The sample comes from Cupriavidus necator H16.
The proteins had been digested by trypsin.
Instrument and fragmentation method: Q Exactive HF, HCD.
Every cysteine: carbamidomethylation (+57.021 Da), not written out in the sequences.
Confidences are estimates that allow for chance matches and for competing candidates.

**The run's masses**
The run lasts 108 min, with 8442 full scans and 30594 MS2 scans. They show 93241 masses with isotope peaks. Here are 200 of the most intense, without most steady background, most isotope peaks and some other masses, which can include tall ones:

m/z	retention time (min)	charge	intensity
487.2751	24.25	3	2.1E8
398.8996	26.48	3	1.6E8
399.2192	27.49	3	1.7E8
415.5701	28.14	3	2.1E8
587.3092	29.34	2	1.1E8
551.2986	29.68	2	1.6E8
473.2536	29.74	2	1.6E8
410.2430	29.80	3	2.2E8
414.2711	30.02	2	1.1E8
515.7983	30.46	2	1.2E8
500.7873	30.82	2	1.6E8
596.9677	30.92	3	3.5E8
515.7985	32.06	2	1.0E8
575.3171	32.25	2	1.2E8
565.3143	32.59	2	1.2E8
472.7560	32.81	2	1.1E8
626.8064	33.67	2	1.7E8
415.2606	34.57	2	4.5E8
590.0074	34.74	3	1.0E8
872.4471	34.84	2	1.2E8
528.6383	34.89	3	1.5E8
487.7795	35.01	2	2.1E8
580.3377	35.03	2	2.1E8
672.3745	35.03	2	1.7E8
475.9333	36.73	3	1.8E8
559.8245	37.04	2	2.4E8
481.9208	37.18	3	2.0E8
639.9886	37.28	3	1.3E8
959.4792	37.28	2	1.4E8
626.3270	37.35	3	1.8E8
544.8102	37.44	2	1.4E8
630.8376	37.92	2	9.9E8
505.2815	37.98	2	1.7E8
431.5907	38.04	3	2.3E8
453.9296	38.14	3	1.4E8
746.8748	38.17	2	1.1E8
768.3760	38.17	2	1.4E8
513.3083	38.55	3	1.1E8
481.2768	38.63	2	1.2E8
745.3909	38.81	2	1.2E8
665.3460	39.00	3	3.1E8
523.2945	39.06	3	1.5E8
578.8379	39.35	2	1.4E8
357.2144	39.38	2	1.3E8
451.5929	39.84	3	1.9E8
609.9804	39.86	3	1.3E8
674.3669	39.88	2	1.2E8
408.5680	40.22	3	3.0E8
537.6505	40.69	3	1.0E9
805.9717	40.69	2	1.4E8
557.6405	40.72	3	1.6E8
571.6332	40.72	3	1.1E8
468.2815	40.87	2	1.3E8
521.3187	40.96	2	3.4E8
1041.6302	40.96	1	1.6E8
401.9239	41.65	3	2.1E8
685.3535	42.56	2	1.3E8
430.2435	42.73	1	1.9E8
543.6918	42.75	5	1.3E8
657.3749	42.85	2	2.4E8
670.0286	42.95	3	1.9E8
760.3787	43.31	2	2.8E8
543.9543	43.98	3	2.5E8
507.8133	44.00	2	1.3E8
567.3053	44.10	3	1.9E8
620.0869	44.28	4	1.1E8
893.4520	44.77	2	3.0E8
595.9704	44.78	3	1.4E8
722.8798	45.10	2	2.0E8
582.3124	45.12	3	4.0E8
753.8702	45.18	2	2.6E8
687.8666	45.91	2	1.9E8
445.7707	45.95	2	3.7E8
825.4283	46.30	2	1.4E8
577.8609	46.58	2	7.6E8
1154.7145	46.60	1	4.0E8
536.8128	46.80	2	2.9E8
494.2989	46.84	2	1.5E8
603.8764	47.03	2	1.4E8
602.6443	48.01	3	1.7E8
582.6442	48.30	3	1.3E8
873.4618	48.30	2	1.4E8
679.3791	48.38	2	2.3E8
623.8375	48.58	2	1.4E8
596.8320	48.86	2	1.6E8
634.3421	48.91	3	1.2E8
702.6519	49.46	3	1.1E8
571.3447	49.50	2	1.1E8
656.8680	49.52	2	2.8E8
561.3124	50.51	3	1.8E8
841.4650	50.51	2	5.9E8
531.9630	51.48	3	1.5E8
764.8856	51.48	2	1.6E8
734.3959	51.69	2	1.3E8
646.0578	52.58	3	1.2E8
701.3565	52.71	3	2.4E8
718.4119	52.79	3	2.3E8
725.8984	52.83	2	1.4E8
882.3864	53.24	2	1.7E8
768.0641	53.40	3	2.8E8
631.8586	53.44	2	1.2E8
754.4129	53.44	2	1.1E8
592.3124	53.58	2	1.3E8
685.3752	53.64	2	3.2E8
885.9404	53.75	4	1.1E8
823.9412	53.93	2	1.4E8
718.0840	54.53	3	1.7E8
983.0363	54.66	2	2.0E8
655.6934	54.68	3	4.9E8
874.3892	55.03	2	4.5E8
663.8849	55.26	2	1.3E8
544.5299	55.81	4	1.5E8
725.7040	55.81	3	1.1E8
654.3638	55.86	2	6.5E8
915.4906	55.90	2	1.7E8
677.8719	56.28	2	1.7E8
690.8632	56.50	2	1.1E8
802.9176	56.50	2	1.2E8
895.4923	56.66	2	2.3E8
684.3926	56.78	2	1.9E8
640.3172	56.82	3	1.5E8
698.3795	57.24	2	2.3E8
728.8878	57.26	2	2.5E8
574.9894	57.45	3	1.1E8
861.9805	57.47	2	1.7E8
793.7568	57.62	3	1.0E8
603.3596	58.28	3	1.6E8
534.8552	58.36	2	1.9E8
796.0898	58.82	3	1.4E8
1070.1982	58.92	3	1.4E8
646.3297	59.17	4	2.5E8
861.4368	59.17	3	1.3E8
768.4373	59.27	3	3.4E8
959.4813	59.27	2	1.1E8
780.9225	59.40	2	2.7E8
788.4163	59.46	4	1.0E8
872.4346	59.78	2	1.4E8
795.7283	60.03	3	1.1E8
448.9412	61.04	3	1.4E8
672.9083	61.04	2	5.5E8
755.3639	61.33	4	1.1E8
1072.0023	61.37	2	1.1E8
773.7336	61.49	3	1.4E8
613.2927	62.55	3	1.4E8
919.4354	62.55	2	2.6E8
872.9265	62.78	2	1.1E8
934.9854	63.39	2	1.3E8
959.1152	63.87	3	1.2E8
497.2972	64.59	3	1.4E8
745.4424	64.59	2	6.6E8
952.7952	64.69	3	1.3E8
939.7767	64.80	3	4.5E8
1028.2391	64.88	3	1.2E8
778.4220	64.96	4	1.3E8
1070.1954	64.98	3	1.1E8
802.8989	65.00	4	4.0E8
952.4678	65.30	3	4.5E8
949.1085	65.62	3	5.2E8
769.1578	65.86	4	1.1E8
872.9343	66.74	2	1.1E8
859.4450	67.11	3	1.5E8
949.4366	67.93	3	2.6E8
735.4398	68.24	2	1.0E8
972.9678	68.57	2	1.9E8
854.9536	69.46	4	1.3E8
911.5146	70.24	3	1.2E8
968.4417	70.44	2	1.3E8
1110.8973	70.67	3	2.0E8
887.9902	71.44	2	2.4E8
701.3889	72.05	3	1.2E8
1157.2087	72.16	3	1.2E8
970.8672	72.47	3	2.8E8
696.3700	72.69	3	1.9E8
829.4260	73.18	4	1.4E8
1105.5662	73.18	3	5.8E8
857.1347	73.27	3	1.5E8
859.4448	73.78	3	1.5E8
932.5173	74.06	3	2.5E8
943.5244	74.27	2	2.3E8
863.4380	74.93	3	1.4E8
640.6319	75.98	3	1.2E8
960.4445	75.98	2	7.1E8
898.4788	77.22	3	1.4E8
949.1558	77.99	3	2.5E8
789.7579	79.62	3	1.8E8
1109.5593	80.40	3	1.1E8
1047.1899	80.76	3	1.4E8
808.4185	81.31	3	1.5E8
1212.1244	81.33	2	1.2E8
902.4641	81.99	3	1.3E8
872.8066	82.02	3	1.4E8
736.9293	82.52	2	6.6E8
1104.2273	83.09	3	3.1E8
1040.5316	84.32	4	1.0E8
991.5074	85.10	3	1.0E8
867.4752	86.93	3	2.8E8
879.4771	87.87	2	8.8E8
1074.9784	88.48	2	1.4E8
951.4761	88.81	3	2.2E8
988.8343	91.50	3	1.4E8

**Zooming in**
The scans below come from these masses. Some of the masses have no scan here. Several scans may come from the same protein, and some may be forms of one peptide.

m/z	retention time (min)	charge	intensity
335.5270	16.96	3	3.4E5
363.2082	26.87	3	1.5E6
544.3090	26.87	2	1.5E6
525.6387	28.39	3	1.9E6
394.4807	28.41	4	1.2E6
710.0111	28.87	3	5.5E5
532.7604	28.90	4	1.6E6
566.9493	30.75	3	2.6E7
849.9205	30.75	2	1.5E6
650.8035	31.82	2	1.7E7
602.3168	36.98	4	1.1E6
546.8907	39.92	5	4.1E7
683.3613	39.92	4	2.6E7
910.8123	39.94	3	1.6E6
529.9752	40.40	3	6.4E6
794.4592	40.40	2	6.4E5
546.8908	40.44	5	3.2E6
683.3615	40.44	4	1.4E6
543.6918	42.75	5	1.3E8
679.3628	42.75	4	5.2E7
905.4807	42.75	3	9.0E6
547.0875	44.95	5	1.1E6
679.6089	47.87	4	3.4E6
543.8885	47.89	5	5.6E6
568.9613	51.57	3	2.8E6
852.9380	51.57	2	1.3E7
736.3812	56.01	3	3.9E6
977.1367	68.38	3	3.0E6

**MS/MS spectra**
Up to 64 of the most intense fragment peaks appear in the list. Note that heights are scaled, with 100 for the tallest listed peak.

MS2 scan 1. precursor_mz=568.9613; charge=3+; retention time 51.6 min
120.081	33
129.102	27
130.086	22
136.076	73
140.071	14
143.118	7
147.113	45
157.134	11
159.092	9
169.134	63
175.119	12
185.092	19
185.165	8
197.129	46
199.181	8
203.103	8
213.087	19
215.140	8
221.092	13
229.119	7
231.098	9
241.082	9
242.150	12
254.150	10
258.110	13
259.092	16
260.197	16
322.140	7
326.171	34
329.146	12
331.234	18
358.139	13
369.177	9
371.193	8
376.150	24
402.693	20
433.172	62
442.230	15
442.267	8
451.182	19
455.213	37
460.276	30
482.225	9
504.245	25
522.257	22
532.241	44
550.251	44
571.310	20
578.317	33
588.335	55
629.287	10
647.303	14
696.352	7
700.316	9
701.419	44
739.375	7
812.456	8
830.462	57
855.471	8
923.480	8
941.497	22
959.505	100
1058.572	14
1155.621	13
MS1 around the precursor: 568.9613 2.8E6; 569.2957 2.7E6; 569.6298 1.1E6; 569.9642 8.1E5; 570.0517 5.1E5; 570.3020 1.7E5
Explained peaks: y1 +K (147.113) | y2 +I (260.197) | y3 +A (331.234) | y4 +E (460.276) | y5 +Q (588.335) | y6 +I (701.419) | y7 +E (830.462) | y8 +E (959.505) | y9 +V (1058.572) | y10 +P (1155.621) | y10++ (578.317) | b2 +ET (231.098) | b4 +YG (451.182) | b5 +V (550.251) | b6 +P (647.303) | y1-H2O (129.102) | y1-NH3 (130.086) | y4-H2O (442.267) | y5-NH3 (571.310) | y7-H2O (812.456) | y8-H2O (941.497) | b2-H2O (213.087) | b3-H2O (376.150) | b4-H2O (433.172) | b5-H2O (532.241) | b6-H2O (629.287) | a2 (203.103) | a5 (522.257) | int. VP-CO (169.134) | int. VP (197.129) | int. YG (221.092) | int. VE (229.119) | int. EE-H2O (241.082) | int. IQ (242.150) | int. GVP (254.150) | int. QE (258.110) | int. EE (259.092) | int. TYG (322.140) | int. PVE (326.171) | int. QEA (329.146) | int. EIQ (371.193) | int. IQEA (442.230) | int. PVEE (455.213) | int. PVEEIQ (696.352) | Imm-Y (136.076)
Call: ETYGVPVEEIQEAIK
Reliability: high
Next best: -

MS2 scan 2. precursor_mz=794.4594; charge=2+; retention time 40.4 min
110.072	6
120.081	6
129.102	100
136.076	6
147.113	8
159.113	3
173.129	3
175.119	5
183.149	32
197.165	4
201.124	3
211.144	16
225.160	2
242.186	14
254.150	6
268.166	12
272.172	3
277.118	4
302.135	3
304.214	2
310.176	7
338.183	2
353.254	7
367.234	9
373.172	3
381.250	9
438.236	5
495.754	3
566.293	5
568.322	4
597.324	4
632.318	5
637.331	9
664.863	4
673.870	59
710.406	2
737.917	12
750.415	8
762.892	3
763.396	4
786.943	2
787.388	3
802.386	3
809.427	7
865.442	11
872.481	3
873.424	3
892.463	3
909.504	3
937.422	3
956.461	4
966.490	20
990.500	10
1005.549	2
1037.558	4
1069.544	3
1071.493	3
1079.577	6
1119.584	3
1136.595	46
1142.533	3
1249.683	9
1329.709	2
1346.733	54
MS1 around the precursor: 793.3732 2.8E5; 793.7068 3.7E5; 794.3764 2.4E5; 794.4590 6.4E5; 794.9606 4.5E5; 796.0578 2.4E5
Explained peaks: y1 +K (147.113) | y2 +Y (310.176) | y3 +Q (438.236) | y4 +Q (566.293) | y5 +A (637.331) | y6 +I (750.415) | y7 +D (865.442) | y8 +T (966.490) | y9 +L (1079.577) | y10 +G (1136.595) | y11 +I (1249.683) | y12 +P (1346.733) | y12++ (673.870) | y13++ +K (737.917) | b2 +IK (242.186) | y1-H2O (129.102) | y12-NH3 (1329.709) | y12-H2O++ (664.863) | b2-NH3 (225.160) | int. PI-CO (183.149) | int. PI (211.144) | int. PIG (268.166) | int. PIGL (381.250) | int. PIGLTD (597.324) | Imm-Y (136.076)
Call: IKPIGLTDIAQQYK
Reliability: high
Next best: -

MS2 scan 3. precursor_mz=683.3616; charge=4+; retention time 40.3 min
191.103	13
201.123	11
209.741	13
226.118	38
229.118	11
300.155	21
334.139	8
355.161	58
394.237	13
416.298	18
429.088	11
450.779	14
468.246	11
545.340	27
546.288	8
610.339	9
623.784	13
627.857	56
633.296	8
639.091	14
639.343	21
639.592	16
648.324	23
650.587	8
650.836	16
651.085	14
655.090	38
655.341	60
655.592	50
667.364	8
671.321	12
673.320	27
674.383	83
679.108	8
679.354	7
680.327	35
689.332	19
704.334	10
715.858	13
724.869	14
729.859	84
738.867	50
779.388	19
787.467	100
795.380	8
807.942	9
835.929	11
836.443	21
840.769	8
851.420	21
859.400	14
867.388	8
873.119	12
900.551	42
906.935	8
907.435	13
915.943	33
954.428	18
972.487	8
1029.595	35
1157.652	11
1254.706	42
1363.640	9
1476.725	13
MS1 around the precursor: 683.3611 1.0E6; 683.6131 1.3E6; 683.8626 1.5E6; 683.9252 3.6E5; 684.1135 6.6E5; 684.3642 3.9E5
Explained peaks: y3 +IRK (416.298) | y4 +E (545.340) | y5 +E (674.383) | y6 +L (787.467) | y6++ (394.237) | y7 +L (900.551) | y7++ (450.779) | y8 +E (1029.595) | y9 +Q (1157.652) | y10 +P (1254.706) | y10++ (627.857) | y14++ (807.942) | y15++ +G (836.443) | y22+++ (840.769) | y23+++ +P (873.119) | y23++++ (655.090) | b13++ (689.332) | b14 +V (1476.725) | b14++ (738.867) | b16++ +PQ (851.420) | b17++ +E (915.943) | b18++ +L (972.487) | b13-H2O++ (680.327) | b14-H2O++ (729.859) | b17-H2O++ (906.935) | b17-NH3++ (907.435) | parent-CH4SO++++ (667.364) | parent-NH3++++ (679.108) | int. PQ (226.118) | int. PQE (355.161) | int. PQEL (468.246) | y23++++ isotope (655.341) | y23++++ 2nd isotope (655.592) | parent-NH3++++ isotope (679.354)
Call: IPNTHLVM[Oxidation]HGSSSVPQELLEEIRK
Reliability: high
Next best: -

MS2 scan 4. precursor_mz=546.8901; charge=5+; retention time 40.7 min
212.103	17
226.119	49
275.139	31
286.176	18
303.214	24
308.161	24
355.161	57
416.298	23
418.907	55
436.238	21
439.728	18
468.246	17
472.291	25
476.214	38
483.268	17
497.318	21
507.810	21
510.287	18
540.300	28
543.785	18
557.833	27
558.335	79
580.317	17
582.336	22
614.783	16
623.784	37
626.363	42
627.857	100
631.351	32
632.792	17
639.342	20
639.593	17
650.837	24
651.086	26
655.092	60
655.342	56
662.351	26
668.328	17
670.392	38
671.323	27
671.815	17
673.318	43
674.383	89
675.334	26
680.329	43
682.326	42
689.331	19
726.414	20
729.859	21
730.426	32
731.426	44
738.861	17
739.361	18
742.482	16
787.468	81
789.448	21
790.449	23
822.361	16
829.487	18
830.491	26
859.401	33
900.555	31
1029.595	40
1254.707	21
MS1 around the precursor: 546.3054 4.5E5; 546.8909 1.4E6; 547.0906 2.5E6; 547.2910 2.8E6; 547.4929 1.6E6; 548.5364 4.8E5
The same neutral mass as scan 3, in a different charge state and at about the same time. The peaks in common include that scan's b14++, y3, y5, y6, y7, y8, y10 and y10++.
Explained peaks: y2 +RK (303.214) | y3 +I (416.298) | y5 +EE (674.383) | y6 +L (787.468) | y7 +L (900.555) | y8 +E (1029.595) | y10 +PQ (1254.707) | y10++ (627.857) | y10+++ (418.907) | b13++ (689.331) | b14++ +V (738.861) | b3-NH3 (308.161) | b13-H2O++ (680.329) | b14-H2O++ (729.859) | int. PQE (355.161) | int. PQEL (468.246) | b14++ isotope (739.361)
Call: IPNTHLVM[Oxidation]HGSSSVPQELLEEIRK
Reliability: fairly high
Next best: -

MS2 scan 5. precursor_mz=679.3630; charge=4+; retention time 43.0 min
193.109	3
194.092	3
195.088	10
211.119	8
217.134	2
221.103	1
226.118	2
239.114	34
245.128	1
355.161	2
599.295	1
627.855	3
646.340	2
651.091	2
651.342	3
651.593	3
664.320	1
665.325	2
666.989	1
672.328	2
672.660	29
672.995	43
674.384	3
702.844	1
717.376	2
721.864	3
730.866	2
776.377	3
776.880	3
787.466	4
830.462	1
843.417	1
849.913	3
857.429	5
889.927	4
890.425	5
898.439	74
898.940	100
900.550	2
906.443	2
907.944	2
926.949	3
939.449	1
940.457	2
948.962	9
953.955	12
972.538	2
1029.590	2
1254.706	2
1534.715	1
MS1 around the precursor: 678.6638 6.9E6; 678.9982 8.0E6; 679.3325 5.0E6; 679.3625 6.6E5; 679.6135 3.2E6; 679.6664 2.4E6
Against scan 4, this peptide measures about 15.99 Da lighter. Shared peaks include scan 4's y5, y6, y7, y8, y10 and y10++. Moved by the same mass, divided by the ion's charge: that scan's b14++ to 730.866.
Explained peaks: y5 (674.384) | y6 +L (787.466) | y7 +L (900.550) | y8 +E (1029.590) | y10 +PQ (1254.706) | y10++ (627.855) | y23++++ (651.091) | b14++ (730.866) | b16++ +PQ (843.417) | b17++ +E (907.944) | b13-H2O++ (672.328) | b14-H2O++ (721.864) | b17-H2O++ (898.940) | int. PQE (355.161) | y23++++ isotope (651.342) | y23++++ 2nd isotope (651.593)
Call: IPNTHLVMHGSSSVPQELLEEIRK
Reliability: low
Next best: -

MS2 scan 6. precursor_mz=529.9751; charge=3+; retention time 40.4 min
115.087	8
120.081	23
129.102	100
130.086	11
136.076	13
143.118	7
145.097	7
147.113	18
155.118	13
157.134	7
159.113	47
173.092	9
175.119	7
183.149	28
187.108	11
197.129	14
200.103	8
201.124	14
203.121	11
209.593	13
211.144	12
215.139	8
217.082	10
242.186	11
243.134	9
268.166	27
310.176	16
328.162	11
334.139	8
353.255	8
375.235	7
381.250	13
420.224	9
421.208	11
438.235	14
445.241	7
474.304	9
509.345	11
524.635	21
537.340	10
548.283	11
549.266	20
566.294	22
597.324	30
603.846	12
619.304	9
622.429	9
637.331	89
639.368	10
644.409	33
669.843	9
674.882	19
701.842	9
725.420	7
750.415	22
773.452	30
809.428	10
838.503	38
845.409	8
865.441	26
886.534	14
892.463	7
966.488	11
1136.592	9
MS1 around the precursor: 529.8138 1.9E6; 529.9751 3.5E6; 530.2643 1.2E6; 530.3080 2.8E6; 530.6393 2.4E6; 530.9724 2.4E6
Same neutral mass as scan 2, in a different charge state and at about the same time. Shared peaks include scan 2's y2, y3, y4, y5, y6, y7, y8 and y10.
Explained peaks: y1 +K (147.113) | y2 +Y (310.176) | y3 +Q (438.235) | y4 +Q (566.294) | y5 +A (637.331) | y6 +I (750.415) | y7 +D (865.441) | y8 +T (966.488) | y10 +GL (1136.592) | b2 +IK (242.186) | b5 +PIG (509.345) | b6 +L (622.429) | b8 +TD (838.503) | y1-H2O (129.102) | y1-NH3 (130.086) | y3-H2O (420.224) | y3-NH3 (421.208) | y4-H2O (548.283) | y4-NH3 (549.266) | int. PIG (268.166) | int. AQQ (328.162) | int. PIGL (381.250) | int. PIGLTD (597.324) | Imm-Y (136.076)
Call: IKPIGLTDIAQQYK
Reliability: high
Next best: -

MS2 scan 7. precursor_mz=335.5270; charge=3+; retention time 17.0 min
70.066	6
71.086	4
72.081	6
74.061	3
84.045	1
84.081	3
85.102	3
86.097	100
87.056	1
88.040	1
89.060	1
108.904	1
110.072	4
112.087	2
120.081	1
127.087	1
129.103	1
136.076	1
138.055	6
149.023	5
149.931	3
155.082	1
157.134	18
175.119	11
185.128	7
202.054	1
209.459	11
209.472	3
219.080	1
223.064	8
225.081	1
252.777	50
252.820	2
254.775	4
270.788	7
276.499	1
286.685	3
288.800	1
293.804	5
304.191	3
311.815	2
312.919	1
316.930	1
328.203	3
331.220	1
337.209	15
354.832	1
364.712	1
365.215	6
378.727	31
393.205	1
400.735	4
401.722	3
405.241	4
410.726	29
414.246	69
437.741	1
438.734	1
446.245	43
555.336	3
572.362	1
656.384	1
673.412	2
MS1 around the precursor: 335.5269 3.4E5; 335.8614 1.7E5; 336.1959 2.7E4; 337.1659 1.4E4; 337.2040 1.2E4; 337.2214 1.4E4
Explained peaks: y1 +R (175.119) | y2 +R (331.220) | y5 +GAI (572.362) | y5++ (286.685) | y6 +T (673.412) | y6++ (337.209) | y7++ +M[Oxidation] (410.726) | y8++ +A (446.245) | b2 +LA (185.128) | y5-NH3 (555.336) | y6-NH3 (656.384) | y6-H2O++ (328.203) | y7-CH4SO++ (378.727) | y7-H2O++ (401.722) | y8-CH4SO++ (414.246) | a2 (157.134) | int. AM[Oxidation] (219.080) | Imm-T (74.061) | Imm-L/I (86.097) | Imm-R-NH3 (112.087)
Call: LAM[Oxidation]TGAIRR
Reliability: high
Next best: -

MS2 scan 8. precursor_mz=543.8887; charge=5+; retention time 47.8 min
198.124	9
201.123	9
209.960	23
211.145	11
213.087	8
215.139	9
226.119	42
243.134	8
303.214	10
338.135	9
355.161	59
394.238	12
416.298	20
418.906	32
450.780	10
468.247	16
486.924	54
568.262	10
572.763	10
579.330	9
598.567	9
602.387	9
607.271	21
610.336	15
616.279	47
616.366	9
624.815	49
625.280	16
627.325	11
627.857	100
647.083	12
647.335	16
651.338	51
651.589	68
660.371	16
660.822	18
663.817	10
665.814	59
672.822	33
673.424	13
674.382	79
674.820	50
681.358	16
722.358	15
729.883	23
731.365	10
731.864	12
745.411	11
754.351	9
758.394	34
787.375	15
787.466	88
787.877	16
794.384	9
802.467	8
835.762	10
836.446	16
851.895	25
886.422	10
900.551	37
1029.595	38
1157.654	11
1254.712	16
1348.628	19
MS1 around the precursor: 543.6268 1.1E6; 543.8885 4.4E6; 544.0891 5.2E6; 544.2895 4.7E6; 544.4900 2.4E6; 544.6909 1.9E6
Against scan 4, this peptide measures about 15.01 Da lighter. Recurring here: scan 4's y3, y5, y6, y7, y8, y10, y10++ and y10+++. Moved by the same mass, divided by the ion's charge: that scan's b14++ to 731.365.
Explained peaks: y2 +RK (303.214) | y3 +I (416.298) | y5 +EE (674.382) | y6 +L (787.466) | y6++ (394.238) | y7 +L (900.551) | y7++ (450.780) | y8 +E (1029.595) | y9 +Q (1157.654) | y9++ (579.330) | y10 +P (1254.712) | y10++ (627.857) | y10+++ (418.906) | y15++ (836.446) | y17+++ +MH (647.335) | y22+++ (835.762) | b2 +IP (211.145) | b14++ (731.365) | b19+++ (681.358) | b13-H2O++ (672.822) | b14-H2O++ (722.358) | int. PQE (355.161) | int. PQEL (468.247) | b14++ isotope (731.864)
Call: IPN[Deamidated]THLVMHGSSSVPQELLEEIRK
Reliability: medium
Next best: -

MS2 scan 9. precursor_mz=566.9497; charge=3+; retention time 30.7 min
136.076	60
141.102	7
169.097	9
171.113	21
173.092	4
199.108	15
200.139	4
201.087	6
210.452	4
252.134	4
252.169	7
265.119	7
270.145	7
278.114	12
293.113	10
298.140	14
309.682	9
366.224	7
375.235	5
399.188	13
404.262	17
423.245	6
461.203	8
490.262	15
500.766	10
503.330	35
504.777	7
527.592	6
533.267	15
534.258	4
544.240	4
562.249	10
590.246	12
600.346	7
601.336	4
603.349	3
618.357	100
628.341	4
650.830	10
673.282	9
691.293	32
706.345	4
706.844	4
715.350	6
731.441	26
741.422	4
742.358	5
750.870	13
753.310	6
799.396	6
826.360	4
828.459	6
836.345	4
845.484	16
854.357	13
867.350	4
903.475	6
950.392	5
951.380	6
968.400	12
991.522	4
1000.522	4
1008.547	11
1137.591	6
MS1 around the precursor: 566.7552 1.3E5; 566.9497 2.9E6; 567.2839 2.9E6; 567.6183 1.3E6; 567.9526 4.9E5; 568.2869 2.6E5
Explained peaks: y3 +TRK (404.262) | y4 +V (503.330) | y4++ (252.169) | y5 +D (618.357) | y5++ (309.682) | y6 +I (731.441) | y6++ (366.224) | y7 +N (845.484) | y7++ (423.245) | y8 +Y (1008.547) | y8++ (504.777) | y9 +E (1137.591) | y10++ +Y (650.830) | y11++ +E (715.350) | y12++ +A (750.870) | y13++ +P (799.396) | y13+++ (533.267) | b2 +TP (199.108) | b3 +A (270.145) | b4 +E (399.188) | b5 +Y (562.249) | b6 +E (691.293) | b7 +Y (854.357) | b8 +N (968.400) | y5-H2O (600.346) | y5-NH3 (601.336) | y7-NH3 (828.459) | y8-NH3 (991.522) | y11-H2O++ (706.345) | y11-NH3++ (706.844) | y12-NH3++ (742.358) | b3-H2O (252.134) | b5-H2O (544.240) | b6-H2O (673.282) | b7-H2O (836.345) | b8-H2O (950.392) | b8-NH3 (951.380) | a2 (171.113) | a5 (534.258) | a7 (826.360) | int. PA-CO (141.102) | int. PA (169.097) | int. AE-CO (173.092) | int. AE (201.087) | int. EY-CO (265.119) | int. YN (278.114) | int. EY (293.113) | int. PAE (298.140) | int. PAEY (461.203) | int. PAEYE (590.246) | int. PAEYEY (753.310) | Imm-Y (136.076)
Call: TPAEYEYNIDVTRK
Reliability: high
Next best: -

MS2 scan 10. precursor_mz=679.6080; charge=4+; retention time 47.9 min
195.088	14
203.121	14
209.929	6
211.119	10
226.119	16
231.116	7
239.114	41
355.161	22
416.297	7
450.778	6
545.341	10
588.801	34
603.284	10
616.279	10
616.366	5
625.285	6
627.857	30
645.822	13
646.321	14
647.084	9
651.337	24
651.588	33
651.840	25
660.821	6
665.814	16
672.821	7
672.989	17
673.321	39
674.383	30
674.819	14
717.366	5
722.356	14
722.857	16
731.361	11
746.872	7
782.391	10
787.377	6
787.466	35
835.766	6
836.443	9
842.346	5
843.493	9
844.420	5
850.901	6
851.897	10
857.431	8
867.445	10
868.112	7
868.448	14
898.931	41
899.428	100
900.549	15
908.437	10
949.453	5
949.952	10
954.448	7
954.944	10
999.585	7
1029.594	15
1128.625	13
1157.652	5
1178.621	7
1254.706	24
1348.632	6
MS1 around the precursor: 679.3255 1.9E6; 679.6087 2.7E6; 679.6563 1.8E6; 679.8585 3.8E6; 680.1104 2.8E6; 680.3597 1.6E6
Relative to scan 4, the neutral mass is about 15.01 Da lighter. The peaks in common include that scan's y3, y5, y6, y7, y8, y10 and y10++. Moved by the same mass, divided by the ion's charge: scan 4's b14++ to 731.361.
Explained peaks: y3 +IRK (416.297) | y4 +E (545.341) | y5 +E (674.383) | y6 +L (787.466) | y7 +L (900.549) | y7++ (450.778) | y8 +E (1029.594) | y9 +Q (1157.652) | y10 +P (1254.706) | y10++ (627.857) | y15++ (836.443) | y22+++ (835.766) | y23+++ +P (868.112) | y23++++ (651.337) | b14++ (731.361) | b17++ +PQE (908.437) | b13-H2O++ (672.821) | b14-H2O++ (722.356) | b17-H2O++ (899.428) | int. HG (195.088) | int. VM-CO (203.121) | int. TH-CO (211.119) | int. PQ (226.119) | int. VM (231.116) | int. TH (239.114) | int. PQE (355.161) | y23++++ isotope (651.588) | y23++++ 2nd isotope (651.840) | b14-H2O++ isotope (722.857) | y23+++ isotope (868.448)
Call: IPN[Deamidated]THLVMHGSSSVPQELLEEIRK
Reliability: medium
Next best: -

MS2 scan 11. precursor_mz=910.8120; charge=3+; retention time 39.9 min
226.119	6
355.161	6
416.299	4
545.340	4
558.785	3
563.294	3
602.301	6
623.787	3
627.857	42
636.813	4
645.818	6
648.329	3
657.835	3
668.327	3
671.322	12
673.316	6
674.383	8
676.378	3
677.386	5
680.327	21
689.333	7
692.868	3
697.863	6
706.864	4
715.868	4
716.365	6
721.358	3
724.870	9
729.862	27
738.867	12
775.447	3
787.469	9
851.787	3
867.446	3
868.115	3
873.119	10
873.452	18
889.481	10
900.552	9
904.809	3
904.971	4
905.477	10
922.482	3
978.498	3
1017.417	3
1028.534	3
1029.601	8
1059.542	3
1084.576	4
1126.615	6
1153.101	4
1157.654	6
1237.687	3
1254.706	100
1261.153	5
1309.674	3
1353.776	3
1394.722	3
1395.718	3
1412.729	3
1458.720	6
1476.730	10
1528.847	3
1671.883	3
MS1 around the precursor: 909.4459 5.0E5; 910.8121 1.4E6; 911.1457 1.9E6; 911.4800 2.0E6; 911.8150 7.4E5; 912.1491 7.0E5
The same neutral mass as scan 4, in a different charge state. Shared peaks include that scan's b14++, y3, y5, y6, y7, y8, y10 and y10++.
Explained peaks: y3 +IRK (416.299) | y4 +E (545.340) | y5 +E (674.383) | y6 +L (787.469) | y7 +L (900.552) | y8 +E (1029.601) | y9 +Q (1157.654) | y10 +P (1254.706) | y10++ (627.857) | y11 +V (1353.776) | y11++ (677.386) | y15 (1671.883) | y16++ +H (904.971) | y17++ +M[Oxidation] (978.498) | y19++ +LV (1084.576) | y20++ +H (1153.101) | y23+++ +PNT (873.119) | b5 (563.294) | b6 +L (676.378) | b7 +V (775.447) | b8 +M[Oxidation] (922.482) | b9 +H (1059.542) | b10++ +G (558.785) | b11++ +S (602.301) | b12++ +S (645.818) | b13++ +S (689.333) | b14 +V (1476.730) | b14++ (738.867) | y10-NH3 (1237.687) | b12-H2O++ (636.813) | b13-H2O++ (680.327) | b14-CH4SO (1412.729) | b14-H2O (1458.720) | b14-H2O++ (729.862) | parent-CH4SO+++ (889.481) | parent-H2O+++ (904.809) | int. PQ (226.119) | int. PQE (355.161) | y23+++ isotope (873.452)
Call: IPNTHLVM[Oxidation]HGSSSVPQELLEEIRK
Reliability: high
Next best: -

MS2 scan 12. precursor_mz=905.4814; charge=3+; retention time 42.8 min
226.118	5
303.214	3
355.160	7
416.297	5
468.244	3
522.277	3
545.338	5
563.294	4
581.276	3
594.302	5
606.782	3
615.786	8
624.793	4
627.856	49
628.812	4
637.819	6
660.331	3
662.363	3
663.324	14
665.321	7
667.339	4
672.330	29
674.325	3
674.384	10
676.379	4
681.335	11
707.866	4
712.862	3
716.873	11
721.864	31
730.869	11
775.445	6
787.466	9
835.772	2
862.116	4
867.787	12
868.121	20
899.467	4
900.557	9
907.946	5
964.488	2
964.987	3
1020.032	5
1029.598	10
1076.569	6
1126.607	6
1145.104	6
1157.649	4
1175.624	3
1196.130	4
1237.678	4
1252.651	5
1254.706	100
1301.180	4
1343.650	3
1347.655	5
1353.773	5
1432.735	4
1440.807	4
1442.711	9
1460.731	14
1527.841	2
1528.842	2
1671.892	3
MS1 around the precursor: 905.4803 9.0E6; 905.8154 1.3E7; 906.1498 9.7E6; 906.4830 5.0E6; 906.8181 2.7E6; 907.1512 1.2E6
Against scan 4, the neutral mass is about 15.99 Da lighter. Recurring here: that scan's y2, y3, y5, y6, y7, y8, y10 and y10++. Shifted by that mass, divided by the ion's charge: that scan's b13++ to 681.335, b14++ to 730.869.
Explained peaks: y2 +RK (303.214) | y3 +I (416.297) | y4 +E (545.338) | y5 +E (674.384) | y6 +L (787.466) | y7 +L (900.557) | y8 +E (1029.598) | y9 +Q (1157.649) | y10 +P (1254.706) | y10++ (627.856) | y11 +V (1353.773) | y12 +S (1440.807) | y13 +S (1527.841) | y15 +GS (1671.892) | y18++ +VMH (1020.032) | y19++ +L (1076.569) | y20++ +H (1145.104) | y22++ +NT (1252.651) | y23++ +P (1301.180) | y23+++ (867.787) | b5 (563.294) | b6 +L (676.379) | b7 +V (775.445) | b9++ +MH (522.277) | b11++ +GS (594.302) | b12++ +S (637.819) | b13++ +S (681.335) | b14 +V (1460.731) | b14++ (730.869) | b17++ +PQE (907.946) | b18++ +L (964.488) | y10-NH3 (1237.678) | b12-H2O++ (628.812) | b13-H2O (1343.650) | b13-H2O++ (672.330) | b14-H2O (1442.711) | b14-H2O++ (721.864) | a14 (1432.735) | int. PQ (226.118) | int. PQE (355.160) | int. PQEL (468.244) | int. PNTHLV (662.363) | y23+++ isotope (868.121) | b18++ isotope (964.987) | y13 isotope (1528.842)
Call: IPNTHLVMHGSSSVPQELLEEIRK
Reliability: high
Next best: -

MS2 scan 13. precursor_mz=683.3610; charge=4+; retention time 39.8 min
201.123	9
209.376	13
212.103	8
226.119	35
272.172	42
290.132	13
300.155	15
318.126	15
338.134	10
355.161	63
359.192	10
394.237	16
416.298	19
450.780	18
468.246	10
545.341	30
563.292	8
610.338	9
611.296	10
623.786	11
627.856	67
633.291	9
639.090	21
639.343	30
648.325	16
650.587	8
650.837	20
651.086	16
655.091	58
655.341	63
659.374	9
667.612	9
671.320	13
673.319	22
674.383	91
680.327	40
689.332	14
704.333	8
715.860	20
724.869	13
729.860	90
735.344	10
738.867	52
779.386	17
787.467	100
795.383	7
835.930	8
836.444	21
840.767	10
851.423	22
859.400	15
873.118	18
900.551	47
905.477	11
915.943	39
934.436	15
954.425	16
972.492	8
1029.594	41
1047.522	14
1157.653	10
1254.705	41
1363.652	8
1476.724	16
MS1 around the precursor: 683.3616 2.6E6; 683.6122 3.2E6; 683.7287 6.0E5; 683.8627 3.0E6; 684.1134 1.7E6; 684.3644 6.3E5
Same neutral mass as scan 11, at another charge and at about the same time. Shared peaks include scan 11's y5, y6, y7, y8, y9, y10, y10++ and y23+++.
Explained peaks: y3 +IRK (416.298) | y4 +E (545.341) | y5 +E (674.383) | y6 +L (787.467) | y6++ (394.237) | y7 +L (900.551) | y7++ (450.780) | y8 +E (1029.594) | y9 +Q (1157.653) | y10 +P (1254.705) | y10++ (627.856) | y15++ (836.444) | y22+++ (840.767) | y23+++ +P (873.118) | y23++++ (655.091) | b5 (563.292) | b13++ (689.332) | b14 +V (1476.724) | b14++ (738.867) | b16++ +PQ (851.423) | b17++ +E (915.943) | b18++ +L (972.492) | b13-H2O++ (680.327) | b14-H2O++ (729.860) | int. PN (212.103) | int. PQ (226.119) | int. PQE (355.161) | int. PQEL (468.246) | y23++++ isotope (655.341)
Call: IPNTHLVM[Oxidation]HGSSSVPQELLEEIRK
Reliability: high
Next best: -

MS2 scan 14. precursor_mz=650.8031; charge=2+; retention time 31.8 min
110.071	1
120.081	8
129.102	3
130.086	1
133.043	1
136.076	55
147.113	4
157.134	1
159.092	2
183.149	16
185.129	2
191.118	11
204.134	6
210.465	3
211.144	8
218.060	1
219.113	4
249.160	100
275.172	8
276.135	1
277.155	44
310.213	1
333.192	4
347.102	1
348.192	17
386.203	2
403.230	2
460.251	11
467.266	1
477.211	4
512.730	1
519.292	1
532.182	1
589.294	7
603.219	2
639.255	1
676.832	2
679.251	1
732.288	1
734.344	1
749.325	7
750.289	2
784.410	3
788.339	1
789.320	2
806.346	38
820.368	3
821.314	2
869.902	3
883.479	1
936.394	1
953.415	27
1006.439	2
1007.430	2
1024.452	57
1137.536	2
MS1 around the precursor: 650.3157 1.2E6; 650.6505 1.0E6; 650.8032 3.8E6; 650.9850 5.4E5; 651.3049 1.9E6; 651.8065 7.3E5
Explained peaks: y1 +K (147.113) | y2 +G (204.134) | y3 +A (275.172) | y4 +Q (403.230) | y5 +G (460.251) | y6 +E (589.294) | y7 +C (749.325) | y8 +G (806.346) | y9 +F (953.415) | y9++ (477.211) | y10 +A (1024.452) | y10++ (512.730) | y11 +I (1137.536) | b2 +YI (277.155) | b3 +A (348.192) | y1-H2O (129.102) | y1-NH3 (130.086) | y4-NH3 (386.203) | y8-H2O (788.339) | y8-NH3 (789.320) | y9-NH3 (936.394) | y10-H2O (1006.439) | y10-NH3 (1007.430) | a2 (249.160) | int. IA-CO (157.134) | int. IA (185.129) | int. AF-CO (191.118) | int. GC (218.060) | int. AF (219.113) | int. AFG (276.135) | int. GCE (347.102) | Imm-F (120.081) | Imm-C(cam) (133.043) | Imm-Y (136.076)
Call: YIAFGCEGQAGK
Reliability: high
Next best: -

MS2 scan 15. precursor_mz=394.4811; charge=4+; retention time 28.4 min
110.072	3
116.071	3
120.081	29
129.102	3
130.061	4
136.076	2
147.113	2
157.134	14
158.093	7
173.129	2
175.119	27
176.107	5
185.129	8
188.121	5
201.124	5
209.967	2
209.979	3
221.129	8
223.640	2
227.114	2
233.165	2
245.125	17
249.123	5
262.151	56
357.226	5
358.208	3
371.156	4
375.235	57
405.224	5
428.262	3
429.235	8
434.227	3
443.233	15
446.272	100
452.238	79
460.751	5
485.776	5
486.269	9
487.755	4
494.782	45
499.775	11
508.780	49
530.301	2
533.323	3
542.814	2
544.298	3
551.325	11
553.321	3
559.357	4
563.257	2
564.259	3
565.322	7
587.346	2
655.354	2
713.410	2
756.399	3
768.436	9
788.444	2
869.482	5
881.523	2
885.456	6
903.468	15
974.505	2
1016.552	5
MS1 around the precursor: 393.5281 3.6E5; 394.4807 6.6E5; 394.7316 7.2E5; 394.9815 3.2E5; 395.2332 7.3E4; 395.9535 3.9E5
Explained peaks: y1 +R (175.119) | y2 +S (262.151) | y3 +I (375.235) | y3++ (188.121) | y4 +A (446.272) | y4++ (223.640) | y5 +L (559.357) | b2 +FT (249.123) | b3 +R (405.224) | b4 +K (533.323) | b7 +PTG (788.444) | b8 +D (903.468) | b8++ (452.238) | b9 +I (1016.552) | b9++ (508.780) | b10++ +L (565.322) | y1-NH3 (158.093) | y2-NH3 (245.125) | y3-H2O (357.226) | y3-NH3 (358.208) | y4-H2O (428.262) | b6-H2O (713.410) | b8-H2O (885.456) | b8-H2O++ (443.233) | b9-H2O++ (499.775) | a2 (221.129) | int. LA-CO (157.134) | int. IS-CO (173.129) | int. LA (185.129) | int. IS (201.124) | int. PTGD (371.156) | Imm-F (120.081)
Call: FTRKPTGDILAISR
Reliability: high
Next best: -

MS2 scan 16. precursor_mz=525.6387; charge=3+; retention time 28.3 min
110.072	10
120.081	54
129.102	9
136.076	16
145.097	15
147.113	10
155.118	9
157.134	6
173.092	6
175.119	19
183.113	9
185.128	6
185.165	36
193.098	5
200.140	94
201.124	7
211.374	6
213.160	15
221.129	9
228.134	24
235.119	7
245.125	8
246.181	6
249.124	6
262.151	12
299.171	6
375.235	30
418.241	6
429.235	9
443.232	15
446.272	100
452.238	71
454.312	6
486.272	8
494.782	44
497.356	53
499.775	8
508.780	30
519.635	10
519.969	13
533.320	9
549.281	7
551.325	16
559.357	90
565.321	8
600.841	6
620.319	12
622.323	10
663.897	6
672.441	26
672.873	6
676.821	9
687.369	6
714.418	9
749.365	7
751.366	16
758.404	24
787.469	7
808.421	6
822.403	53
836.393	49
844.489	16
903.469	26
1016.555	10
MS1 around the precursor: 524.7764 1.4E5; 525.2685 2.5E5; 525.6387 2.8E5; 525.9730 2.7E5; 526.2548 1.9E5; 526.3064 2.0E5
The same neutral mass as scan 15, in a different charge state and at about the same time. Shared peaks include scan 15's b9, b9++, b10++, y1, y2, y3, y4 and y5.
Explained peaks: y1 +R (175.119) | y2 +S (262.151) | y3 +I (375.235) | y4 +A (446.272) | y5 +L (559.357) | y6 +I (672.441) | y7 +D (787.469) | y8 +G (844.489) | y12++ (663.897) | y13++ +T (714.418) | b2 +FT (249.124) | b4 +RK (533.320) | b8 (903.469) | b8++ (452.238) | b9 +I (1016.555) | b9++ (508.780) | b10++ +L (565.321) | b11++ +A (600.841) | y2-NH3 (245.125) | b8-H2O++ (443.232) | b9-H2O++ (499.775) | a2 (221.129) | parent-H2O+++ (519.635) | parent-NH3+++ (519.969) | int. LA-CO (157.134) | int. IS-H2O (183.113) | int. LA (185.128) | int. IS (201.124) | Imm-F (120.081)
Call: FTRKPTGDILAISR
Reliability: high
Next best: -
Likely also present: NIAEAVM[Oxidation]SAK (2+, m/z 525.27): y1 (147.113) | b2 (228.134) | b3 (299.171) | y6 (622.323) | y7 (751.366) | y8 (822.403)

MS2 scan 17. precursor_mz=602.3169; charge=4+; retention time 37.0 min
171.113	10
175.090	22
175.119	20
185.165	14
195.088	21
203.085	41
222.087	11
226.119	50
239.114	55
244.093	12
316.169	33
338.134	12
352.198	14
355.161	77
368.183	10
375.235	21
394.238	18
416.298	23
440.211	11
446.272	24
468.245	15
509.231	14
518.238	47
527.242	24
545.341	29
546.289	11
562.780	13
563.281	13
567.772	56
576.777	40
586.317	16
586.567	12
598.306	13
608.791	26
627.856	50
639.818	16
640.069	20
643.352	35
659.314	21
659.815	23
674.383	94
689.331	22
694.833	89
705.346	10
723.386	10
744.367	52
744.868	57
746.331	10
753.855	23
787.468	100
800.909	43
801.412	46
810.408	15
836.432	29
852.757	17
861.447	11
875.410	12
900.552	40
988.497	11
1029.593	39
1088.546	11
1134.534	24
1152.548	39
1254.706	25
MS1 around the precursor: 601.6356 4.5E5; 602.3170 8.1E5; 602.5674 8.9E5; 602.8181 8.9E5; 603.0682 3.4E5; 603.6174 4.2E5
Relative to scan 4, this peptide measures about 324.18 Da lighter. The peaks in common include scan 4's y3, y5, y6, y7, y8, y10 and y10++. Moved by the same mass, divided by the ion's charge: that scan's b13++ to 527.242 (b10++ here), b14++ to 576.777 (b11++ here).
Explained peaks: y3 +IRK (416.298) | y4 +E (545.341) | y5 +E (674.383) | y6 +L (787.468) | y6++ (394.238) | y7 +L (900.552) | y8 +E (1029.593) | y10 +PQ (1254.706) | y10++ (627.856) | y19+++ (723.386) | b2 +TH (239.114) | b3 +L (352.198) | b5 +VM[Oxidation] (598.306) | b6++ +H (368.183) | b8++ +GS (440.211) | b10++ +SS (527.242) | b11 +V (1152.548) | b11++ (576.777) | b13++ +PQ (689.331) | b14++ +E (753.855) | b10-H2O++ (518.238) | b11-CH4SO (1088.546) | b11-H2O (1134.534) | b11-H2O++ (567.772) | parent-CH4SO++++ (586.317) | int. HG (195.088) | int. PQ (226.119) | int. PQE (355.161) | int. PQEL (468.245) | parent-CH4SO++++ isotope (586.567)
Call: THLVM[Oxidation]HGSSSVPQELLEEIRK
Reliability: high
Next best: -

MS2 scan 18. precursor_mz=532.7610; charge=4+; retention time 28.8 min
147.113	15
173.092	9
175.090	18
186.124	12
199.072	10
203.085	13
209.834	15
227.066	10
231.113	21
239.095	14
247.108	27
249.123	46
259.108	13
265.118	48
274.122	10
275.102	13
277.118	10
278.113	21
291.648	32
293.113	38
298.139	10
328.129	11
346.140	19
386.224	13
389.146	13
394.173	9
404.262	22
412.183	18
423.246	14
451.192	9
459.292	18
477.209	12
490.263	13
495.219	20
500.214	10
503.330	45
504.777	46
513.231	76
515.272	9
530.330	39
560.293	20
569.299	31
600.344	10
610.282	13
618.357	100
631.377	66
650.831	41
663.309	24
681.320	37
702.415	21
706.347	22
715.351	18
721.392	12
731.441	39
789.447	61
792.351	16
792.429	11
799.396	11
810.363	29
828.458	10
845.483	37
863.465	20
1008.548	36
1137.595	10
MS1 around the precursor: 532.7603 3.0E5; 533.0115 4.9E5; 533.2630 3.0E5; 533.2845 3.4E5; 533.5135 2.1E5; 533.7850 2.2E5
Against scan 9, this peptide measures about 429.19 Da heavier. Recurring here: scan 9's y7, y7++, y8, y8++, y9, y10++, y11++ and y13++.
Explained peaks: y1 +K (147.113) | y3 +TR (404.262) | y4 +V (503.330) | y5 +D (618.357) | y6 +I (731.441) | y7 +N (845.483) | y7++ (423.246) | y8 +Y (1008.548) | y8++ (504.777) | y9 +E (1137.595) | y9++ (569.299) | y10++ +Y (650.831) | y11++ +E (715.351) | y13++ +PA (799.396) | y5-H2O (600.344) | y7-NH3 (828.458) | y9-H2O++ (560.293) | y11-H2O++ (706.347) | b2-H2O (227.066) | b4-H2O (412.183) | b5-H2O (513.231) | b6-H2O (610.282) | b7-H2O (681.320) | b8-H2O (810.363) | int. GK (186.124) | int. EY-CO (265.118) | int. EY-H2O (275.102) | int. YN (278.113) | int. EY (293.113) | int. PAE (298.139)
Call: EDGKTPAEYEYNIDVTRK
Reliability: high
Next best: -
Likely also present: EFSATAAAAVK (2+, m/z 533.28): b2 (277.118) | y5 (459.292) | y6 (530.330) | y7 (631.377) | y8 (702.415) | y9 (789.447)

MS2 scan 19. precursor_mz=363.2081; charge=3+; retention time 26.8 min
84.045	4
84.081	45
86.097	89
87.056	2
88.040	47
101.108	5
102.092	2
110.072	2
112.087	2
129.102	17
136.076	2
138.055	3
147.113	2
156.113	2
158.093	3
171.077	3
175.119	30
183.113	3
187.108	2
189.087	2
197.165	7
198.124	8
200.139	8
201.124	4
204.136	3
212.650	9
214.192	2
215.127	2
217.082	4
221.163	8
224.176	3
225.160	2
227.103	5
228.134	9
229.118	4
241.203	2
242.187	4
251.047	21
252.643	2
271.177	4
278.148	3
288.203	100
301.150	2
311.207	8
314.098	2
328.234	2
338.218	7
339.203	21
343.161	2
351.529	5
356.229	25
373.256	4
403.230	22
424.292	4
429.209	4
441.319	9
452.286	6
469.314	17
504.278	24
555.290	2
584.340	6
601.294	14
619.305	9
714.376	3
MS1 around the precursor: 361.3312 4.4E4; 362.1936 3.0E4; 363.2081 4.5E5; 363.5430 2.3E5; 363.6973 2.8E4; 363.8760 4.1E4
Explained peaks: y1 +R (175.119) | y2 +I (288.203) | y3 +D (403.230) | y4 +T (504.278) | y4++ (252.643) | y5 +D (619.305) | b2 +KI (242.187) | b3 +N (356.229) | b4 +I (469.314) | b5 +D (584.340) | y1-NH3 (158.093) | y2-NH3 (271.177) | y5-H2O (601.294) | y5-H2O++ (301.150) | y6-H2O (714.376) | b2-H2O (224.176) | b2-NH3 (225.160) | b3-H2O (338.218) | b3-NH3 (339.203) | b4-NH3 (452.286) | a1 (101.108) | a2 (214.192) | a3 (328.234) | a4 (441.319) | int. DT-CO (189.087) | int. IN-CO (200.139) | int. ID-CO (201.124) | int. DT (217.082) | int. IN (228.134) | int. ID (229.118) | int. NID (343.161) | Imm-K-NH3 (84.081) | Imm-L/I (86.097) | Imm-N (87.056) | Imm-D (88.040) | Imm-R-NH3 (112.087)
Call: KINIDTDIR
Reliability: high
Next best: -

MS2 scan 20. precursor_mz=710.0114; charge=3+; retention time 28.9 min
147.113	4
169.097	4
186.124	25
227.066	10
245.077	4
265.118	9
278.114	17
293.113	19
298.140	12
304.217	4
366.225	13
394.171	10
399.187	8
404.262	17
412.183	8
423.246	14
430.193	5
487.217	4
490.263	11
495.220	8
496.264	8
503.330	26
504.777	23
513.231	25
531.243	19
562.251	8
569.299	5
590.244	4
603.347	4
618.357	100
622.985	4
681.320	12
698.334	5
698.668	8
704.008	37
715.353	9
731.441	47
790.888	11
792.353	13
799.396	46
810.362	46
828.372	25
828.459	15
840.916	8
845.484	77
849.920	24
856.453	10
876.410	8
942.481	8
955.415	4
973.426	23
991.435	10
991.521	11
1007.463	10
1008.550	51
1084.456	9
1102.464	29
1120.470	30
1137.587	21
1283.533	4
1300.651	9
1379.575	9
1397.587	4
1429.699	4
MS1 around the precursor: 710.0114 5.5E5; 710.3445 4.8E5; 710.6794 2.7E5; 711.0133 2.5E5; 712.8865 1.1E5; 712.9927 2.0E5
The same neutral mass as scan 18, at another charge and at about the same time. Shared peaks include that scan's y7, y7++, y8, y8++, y9, y9++, y11++ and y13++.
Explained peaks: y1 +K (147.113) | y3 +TR (404.262) | y4 +V (503.330) | y5 +D (618.357) | y6 +I (731.441) | y6++ (366.225) | y7 +N (845.484) | y7++ (423.246) | y8 +Y (1008.550) | y8++ (504.777) | y9 +E (1137.587) | y9++ (569.299) | y10 +Y (1300.651) | y11 +E (1429.699) | y11++ (715.353) | y13++ +PA (799.396) | y14++ +T (849.920) | y16++ +GK (942.481) | b2 +ED (245.077) | b4 +GK (430.193) | b5 +T (531.243) | b8 +PAE (828.372) | b9 +Y (991.435) | b10 +E (1120.470) | b11 +Y (1283.533) | b12 +N (1397.587) | y7-NH3 (828.459) | y8-NH3 (991.521) | y8-NH3++ (496.264) | y13-NH3++ (790.888) | y14-H2O++ (840.916) | b2-H2O (227.066) | b4-H2O (412.183) | b5-H2O (513.231) | b7-H2O (681.320) | b8-H2O (810.362) | b9-H2O (973.426) | b9-H2O++ (487.217) | b10-H2O (1102.464) | b12-H2O (1379.575) | parent-H2O+++ (704.008) | int. PA (169.097) | int. GK (186.124) | int. EY-CO (265.118) | int. YN (278.114) | int. EY (293.113) | int. PAE (298.140) | int. TPAE (399.187) | int. PAEYE (590.244)
Call: EDGKTPAEYEYNIDVTRK
Reliability: high
Next best: -

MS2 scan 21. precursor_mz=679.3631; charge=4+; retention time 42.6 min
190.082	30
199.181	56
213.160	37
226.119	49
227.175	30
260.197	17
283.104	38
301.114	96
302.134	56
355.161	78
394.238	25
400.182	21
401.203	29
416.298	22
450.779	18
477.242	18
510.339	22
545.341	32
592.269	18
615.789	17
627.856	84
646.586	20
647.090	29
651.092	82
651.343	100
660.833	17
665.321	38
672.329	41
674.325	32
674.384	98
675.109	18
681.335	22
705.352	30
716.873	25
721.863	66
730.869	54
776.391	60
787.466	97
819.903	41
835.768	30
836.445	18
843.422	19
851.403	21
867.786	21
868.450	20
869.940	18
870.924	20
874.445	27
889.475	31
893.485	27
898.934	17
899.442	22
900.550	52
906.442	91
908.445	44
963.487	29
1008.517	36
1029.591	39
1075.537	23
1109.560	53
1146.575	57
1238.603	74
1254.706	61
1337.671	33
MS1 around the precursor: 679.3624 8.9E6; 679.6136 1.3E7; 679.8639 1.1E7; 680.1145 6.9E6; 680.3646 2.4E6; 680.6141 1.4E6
The same neutral mass as scan 12, at another charge and at about the same time. Shared peaks include scan 12's y4, y5, y6, y7, y8, y10, y10++ and y23+++.
Explained peaks: y3 +IRK (416.298) | y4 +E (545.341) | y5 +E (674.384) | y6 +L (787.466) | y6++ (394.238) | y7 +L (900.550) | y7++ (450.779) | y8 +E (1029.591) | y10 +PQ (1254.706) | y10++ (627.856) | y15++ (836.445) | y23+++ (867.786) | y23++++ (651.092) | b13++ (681.335) | b14++ +V (730.869) | b16++ +PQ (843.422) | b13-H2O++ (672.329) | b14-H2O++ (721.863) | b17-H2O++ (898.934) | parent-NH3++++ (675.109) | int. PQE (355.161) | y23++++ isotope (651.343) | b17-H2O++ isotope (899.442)
Call: IPNTHLVMHGSSSVPQELLEEIRK
Reliability: fairly high
Next best: -
Likely also present: DGQVSDVVETDYGYHIIK (3+, m/z 680.00): y2 (260.197) | b3 (301.114) | b4 (400.182) | y4 (510.339) | y7 (893.485) | y8 (1008.517) | y9 (1109.560) | y10 (1238.603) | y11 (1337.671)

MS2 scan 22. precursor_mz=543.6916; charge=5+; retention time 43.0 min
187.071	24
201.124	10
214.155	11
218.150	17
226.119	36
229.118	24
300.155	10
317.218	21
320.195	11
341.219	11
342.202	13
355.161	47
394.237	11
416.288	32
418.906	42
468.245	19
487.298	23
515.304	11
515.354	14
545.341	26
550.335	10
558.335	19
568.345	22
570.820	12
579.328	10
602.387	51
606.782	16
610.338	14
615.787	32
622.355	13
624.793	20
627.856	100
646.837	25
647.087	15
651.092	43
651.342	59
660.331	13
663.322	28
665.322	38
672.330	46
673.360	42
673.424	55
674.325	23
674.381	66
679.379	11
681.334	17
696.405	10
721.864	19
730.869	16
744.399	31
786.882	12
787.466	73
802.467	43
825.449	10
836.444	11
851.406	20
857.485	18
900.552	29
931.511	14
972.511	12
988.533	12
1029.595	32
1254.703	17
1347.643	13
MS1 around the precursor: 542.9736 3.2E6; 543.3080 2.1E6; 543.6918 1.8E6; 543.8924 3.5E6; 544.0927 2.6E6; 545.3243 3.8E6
Same neutral mass as scan 12, in a different charge state and at about the same time. The peaks in common include scan 12's b14++, y4, y5, y6, y7, y8, y10 and y10++.
Explained peaks: y4 (545.341) | y5 +E (674.381) | y6 +L (787.466) | y6++ (394.237) | y7 +L (900.552) | y8 +E (1029.595) | y8++ (515.304) | y9++ +Q (579.328) | y10 +P (1254.703) | y10++ (627.856) | y10+++ (418.906) | y15++ (836.444) | b13++ (681.334) | b14++ +V (730.869) | y9-NH3++ (570.820) | b13-H2O++ (672.330) | b14-H2O++ (721.864) | int. PQE (355.161) | int. PQEL (468.245)
Call: IPNTHLVMHGSSSVPQELLEEIRK
Reliability: fairly high
Next best: -
Likely also present: QIVLNAGEEASVVVAK (3+, m/z 542.97): y2 (218.150) | y3 (317.218) | b3 (341.219) | y4 (416.288) | y5 (515.354) | b5 (568.345) | y6 (602.387) | y7 (673.424) | b7 (696.405) | y8 (802.467) | b8 (825.449) | y9 (931.511) | y10 (988.533)

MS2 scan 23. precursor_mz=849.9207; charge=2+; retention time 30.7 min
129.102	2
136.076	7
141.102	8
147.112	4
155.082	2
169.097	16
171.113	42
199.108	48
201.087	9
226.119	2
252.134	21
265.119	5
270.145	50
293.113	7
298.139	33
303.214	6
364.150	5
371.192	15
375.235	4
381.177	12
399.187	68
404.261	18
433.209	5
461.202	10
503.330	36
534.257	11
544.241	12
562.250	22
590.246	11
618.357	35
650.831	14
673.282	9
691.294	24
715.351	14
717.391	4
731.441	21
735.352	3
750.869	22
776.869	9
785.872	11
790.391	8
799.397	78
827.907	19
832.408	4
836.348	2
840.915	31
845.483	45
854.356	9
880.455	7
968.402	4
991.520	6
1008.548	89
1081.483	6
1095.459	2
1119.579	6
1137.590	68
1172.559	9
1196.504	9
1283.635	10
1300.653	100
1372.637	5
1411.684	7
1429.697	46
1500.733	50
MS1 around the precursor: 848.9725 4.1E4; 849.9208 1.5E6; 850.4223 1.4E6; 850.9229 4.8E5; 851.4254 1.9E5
The same neutral mass as scan 9, at another charge and at about the same time. The peaks in common include scan 9's y6, y7, y8, y9, y10++, y11++, y12++ and y13++.
Explained peaks: y1 +K (147.112) | y2 +R (303.214) | y3 +T (404.261) | y4 +V (503.330) | y5 +D (618.357) | y6 +I (731.441) | y7 +N (845.483) | y8 +Y (1008.548) | y9 +E (1137.590) | y10 +Y (1300.653) | y10++ (650.831) | y11 +E (1429.697) | y11++ (715.351) | y12 +A (1500.733) | y12++ (750.869) | y13++ +P (799.397) | b2 +TP (199.108) | b3 +A (270.145) | b4 +E (399.187) | b5 +Y (562.250) | b6 +E (691.294) | b7 +Y (854.356) | b8 +N (968.402) | b9 +I (1081.483) | b10 +D (1196.504) | b13++ +VTR (776.869) | y1-H2O (129.102) | y8-NH3 (991.520) | y9-H2O (1119.579) | y10-NH3 (1283.635) | y11-H2O (1411.684) | y13-H2O++ (790.391) | b3-H2O (252.134) | b4-H2O (381.177) | b5-H2O (544.241) | b6-H2O (673.282) | b7-H2O (836.348) | a2 (171.113) | a4 (371.192) | a5 (534.257) | parent-H2O++ (840.915) | int. PA-CO (141.102) | int. PA (169.097) | int. AE (201.087) | int. EY-CO (265.119) | int. EY (293.113) | int. PAE (298.139) | int. AEY (364.150) | int. PAEY (461.202) | int. PAEYE (590.246) | Imm-Y (136.076)
Call: TPAEYEYNIDVTRK
Reliability: high
Next best: -

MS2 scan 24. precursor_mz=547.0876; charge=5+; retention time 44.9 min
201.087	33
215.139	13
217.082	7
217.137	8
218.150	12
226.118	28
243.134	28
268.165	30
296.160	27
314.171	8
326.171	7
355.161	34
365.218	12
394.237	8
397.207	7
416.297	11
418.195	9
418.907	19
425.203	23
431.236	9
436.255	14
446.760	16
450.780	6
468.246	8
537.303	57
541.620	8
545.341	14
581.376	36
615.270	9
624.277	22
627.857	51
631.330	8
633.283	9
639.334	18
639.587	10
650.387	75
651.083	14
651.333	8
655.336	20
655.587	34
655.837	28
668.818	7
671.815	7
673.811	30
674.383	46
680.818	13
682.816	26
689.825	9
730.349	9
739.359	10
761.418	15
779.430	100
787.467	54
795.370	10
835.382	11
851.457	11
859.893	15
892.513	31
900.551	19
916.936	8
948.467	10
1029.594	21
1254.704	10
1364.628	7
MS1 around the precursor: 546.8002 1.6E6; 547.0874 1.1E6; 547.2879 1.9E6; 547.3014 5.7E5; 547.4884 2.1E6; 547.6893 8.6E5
Relative to scan 3, this peptide measures about 0.98 Da heavier. The peaks in common include scan 3's y5, y6, y6++, y7, y7++, y8, y10 and y10++. Shifted by that mass, divided by the ion's charge: scan 3's b13++ to 689.825, b14++ to 739.359.
Explained peaks: y3 +IRK (416.297) | y4 +E (545.341) | y5 +E (674.383) | y6 +L (787.467) | y6++ (394.237) | y7 +L (900.551) | y7++ (450.780) | y8 +E (1029.594) | y10 +PQ (1254.704) | y10++ (627.857) | y10+++ (418.907) | b3 +IPN[Deamidated] (326.171) | b13++ (689.825) | b14++ +V (739.359) | b13-H2O++ (680.818) | b14-H2O++ (730.349) | int. PQE (355.161) | int. PQEL (468.246)
Call: IPN[Deamidated]THLVM[Oxidation]HGSSSVPQELLEEIRK
Reliability: fairly high
Next best: -

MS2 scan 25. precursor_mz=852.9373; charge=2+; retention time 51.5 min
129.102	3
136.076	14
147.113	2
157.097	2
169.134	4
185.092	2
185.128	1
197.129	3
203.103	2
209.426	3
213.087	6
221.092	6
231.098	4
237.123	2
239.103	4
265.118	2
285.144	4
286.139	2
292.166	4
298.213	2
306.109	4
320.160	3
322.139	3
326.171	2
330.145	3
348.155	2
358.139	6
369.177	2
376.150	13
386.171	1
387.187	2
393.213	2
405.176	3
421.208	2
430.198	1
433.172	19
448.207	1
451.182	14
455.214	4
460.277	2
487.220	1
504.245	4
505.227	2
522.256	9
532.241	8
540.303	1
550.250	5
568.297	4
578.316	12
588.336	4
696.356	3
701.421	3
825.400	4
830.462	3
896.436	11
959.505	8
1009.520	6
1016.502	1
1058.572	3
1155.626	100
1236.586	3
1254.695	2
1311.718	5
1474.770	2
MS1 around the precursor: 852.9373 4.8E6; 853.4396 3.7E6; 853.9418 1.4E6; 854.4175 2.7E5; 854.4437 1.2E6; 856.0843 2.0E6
Same neutral mass as scan 1, at another charge and at about the same time. Shared peaks include that scan's y4, y5, y6, y7, y8, y9, y10 and y10++.
Explained peaks: y1 +K (147.113) | y4 +EAI (460.277) | y5 +Q (588.336) | y6 +I (701.421) | y7 +E (830.462) | y8 +E (959.505) | y9 +V (1058.572) | y10 +P (1155.626) | y10++ (578.316) | y11 +V (1254.695) | y12 +G (1311.718) | y13 +Y (1474.770) | b2 +ET (231.098) | b4 +YG (451.182) | b5 +V (550.250) | y1-H2O (129.102) | b2-H2O (213.087) | b3-H2O (376.150) | b4-H2O (433.172) | b5-H2O (532.241) | a2 (203.103) | a5 (522.256) | int. GV (157.097) | int. VP-CO (169.134) | int. AI (185.128) | int. VP (197.129) | int. YG (221.092) | int. TY-CO (237.123) | int. TY (265.118) | int. YGV (320.160) | int. TYG (322.139) | int. PVE (326.171) | int. TYGV (421.208) | int. PVEE (455.214) | int. PVEEI (568.297) | int. PVEEIQ (696.356) | Imm-Y (136.076)
Call: ETYGVPVEEIQEAIK
Reliability: high
Next best: -

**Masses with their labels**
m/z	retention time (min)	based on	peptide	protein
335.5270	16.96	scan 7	LAM[Oxidation]TGAIRR	fba
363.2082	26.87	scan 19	KINIDTDIR	fba
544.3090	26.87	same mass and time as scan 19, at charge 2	KINIDTDIR	fba
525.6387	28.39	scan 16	FTRKPTGDILAISR	fba
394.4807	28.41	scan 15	FTRKPTGDILAISR	fba
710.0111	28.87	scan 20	EDGKTPAEYEYNIDVTRK	fba
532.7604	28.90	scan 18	EDGKTPAEYEYNIDVTRK	fba
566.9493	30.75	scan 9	TPAEYEYNIDVTRK	fba
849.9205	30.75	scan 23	TPAEYEYNIDVTRK	fba
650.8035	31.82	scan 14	YIAFGCEGQAGK	fba
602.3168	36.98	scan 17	THLVM[Oxidation]HGSSSVPQELLEEIRK	fba
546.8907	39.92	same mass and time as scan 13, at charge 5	IPNTHLVM[Oxidation]HGSSSVPQELLEEIRK	fba
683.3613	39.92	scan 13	IPNTHLVM[Oxidation]HGSSSVPQELLEEIRK	fba
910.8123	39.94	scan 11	IPNTHLVM[Oxidation]HGSSSVPQELLEEIRK	fba
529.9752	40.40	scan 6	IKPIGLTDIAQQYK	fba
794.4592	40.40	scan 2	IKPIGLTDIAQQYK	fba
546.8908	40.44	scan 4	IPNTHLVM[Oxidation]HGSSSVPQELLEEIRK	fba
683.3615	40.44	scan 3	IPNTHLVM[Oxidation]HGSSSVPQELLEEIRK	fba
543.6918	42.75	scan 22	IPNTHLVMHGSSSVPQELLEEIRK	fba
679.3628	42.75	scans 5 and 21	IPNTHLVMHGSSSVPQELLEEIRK	fba
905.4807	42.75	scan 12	IPNTHLVMHGSSSVPQELLEEIRK	fba
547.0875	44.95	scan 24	IPN[Deamidated]THLVM[Oxidation]HGSSSVPQELLEEIRK	fba
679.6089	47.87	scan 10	IPN[Deamidated]THLVMHGSSSVPQELLEEIRK (uncertain)	fba, if the peptide is right
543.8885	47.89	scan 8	IPN[Deamidated]THLVMHGSSSVPQELLEEIRK (uncertain)	fba, if the peptide is right
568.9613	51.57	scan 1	ETYGVPVEEIQEAIK	fba
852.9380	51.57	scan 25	ETYGVPVEEIQEAIK	fba
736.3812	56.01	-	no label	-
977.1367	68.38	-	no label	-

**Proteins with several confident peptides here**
- Scans 1, 2, 3, 4, 6, 7, 9, 11, 12, 13, 14, 15, 16, 17, 18, 19, 20, 21, 22, 23, 24 and 25: 10 peptides of Fructose-1,6-bisphosphate aldolase (fba, Q0KE54). These scans cover residues 110-127, 203-216, 224-247, 254-268, 273-290 and 320-345 of its 354 residues. Scans 5, 8 and 10 may belong here too.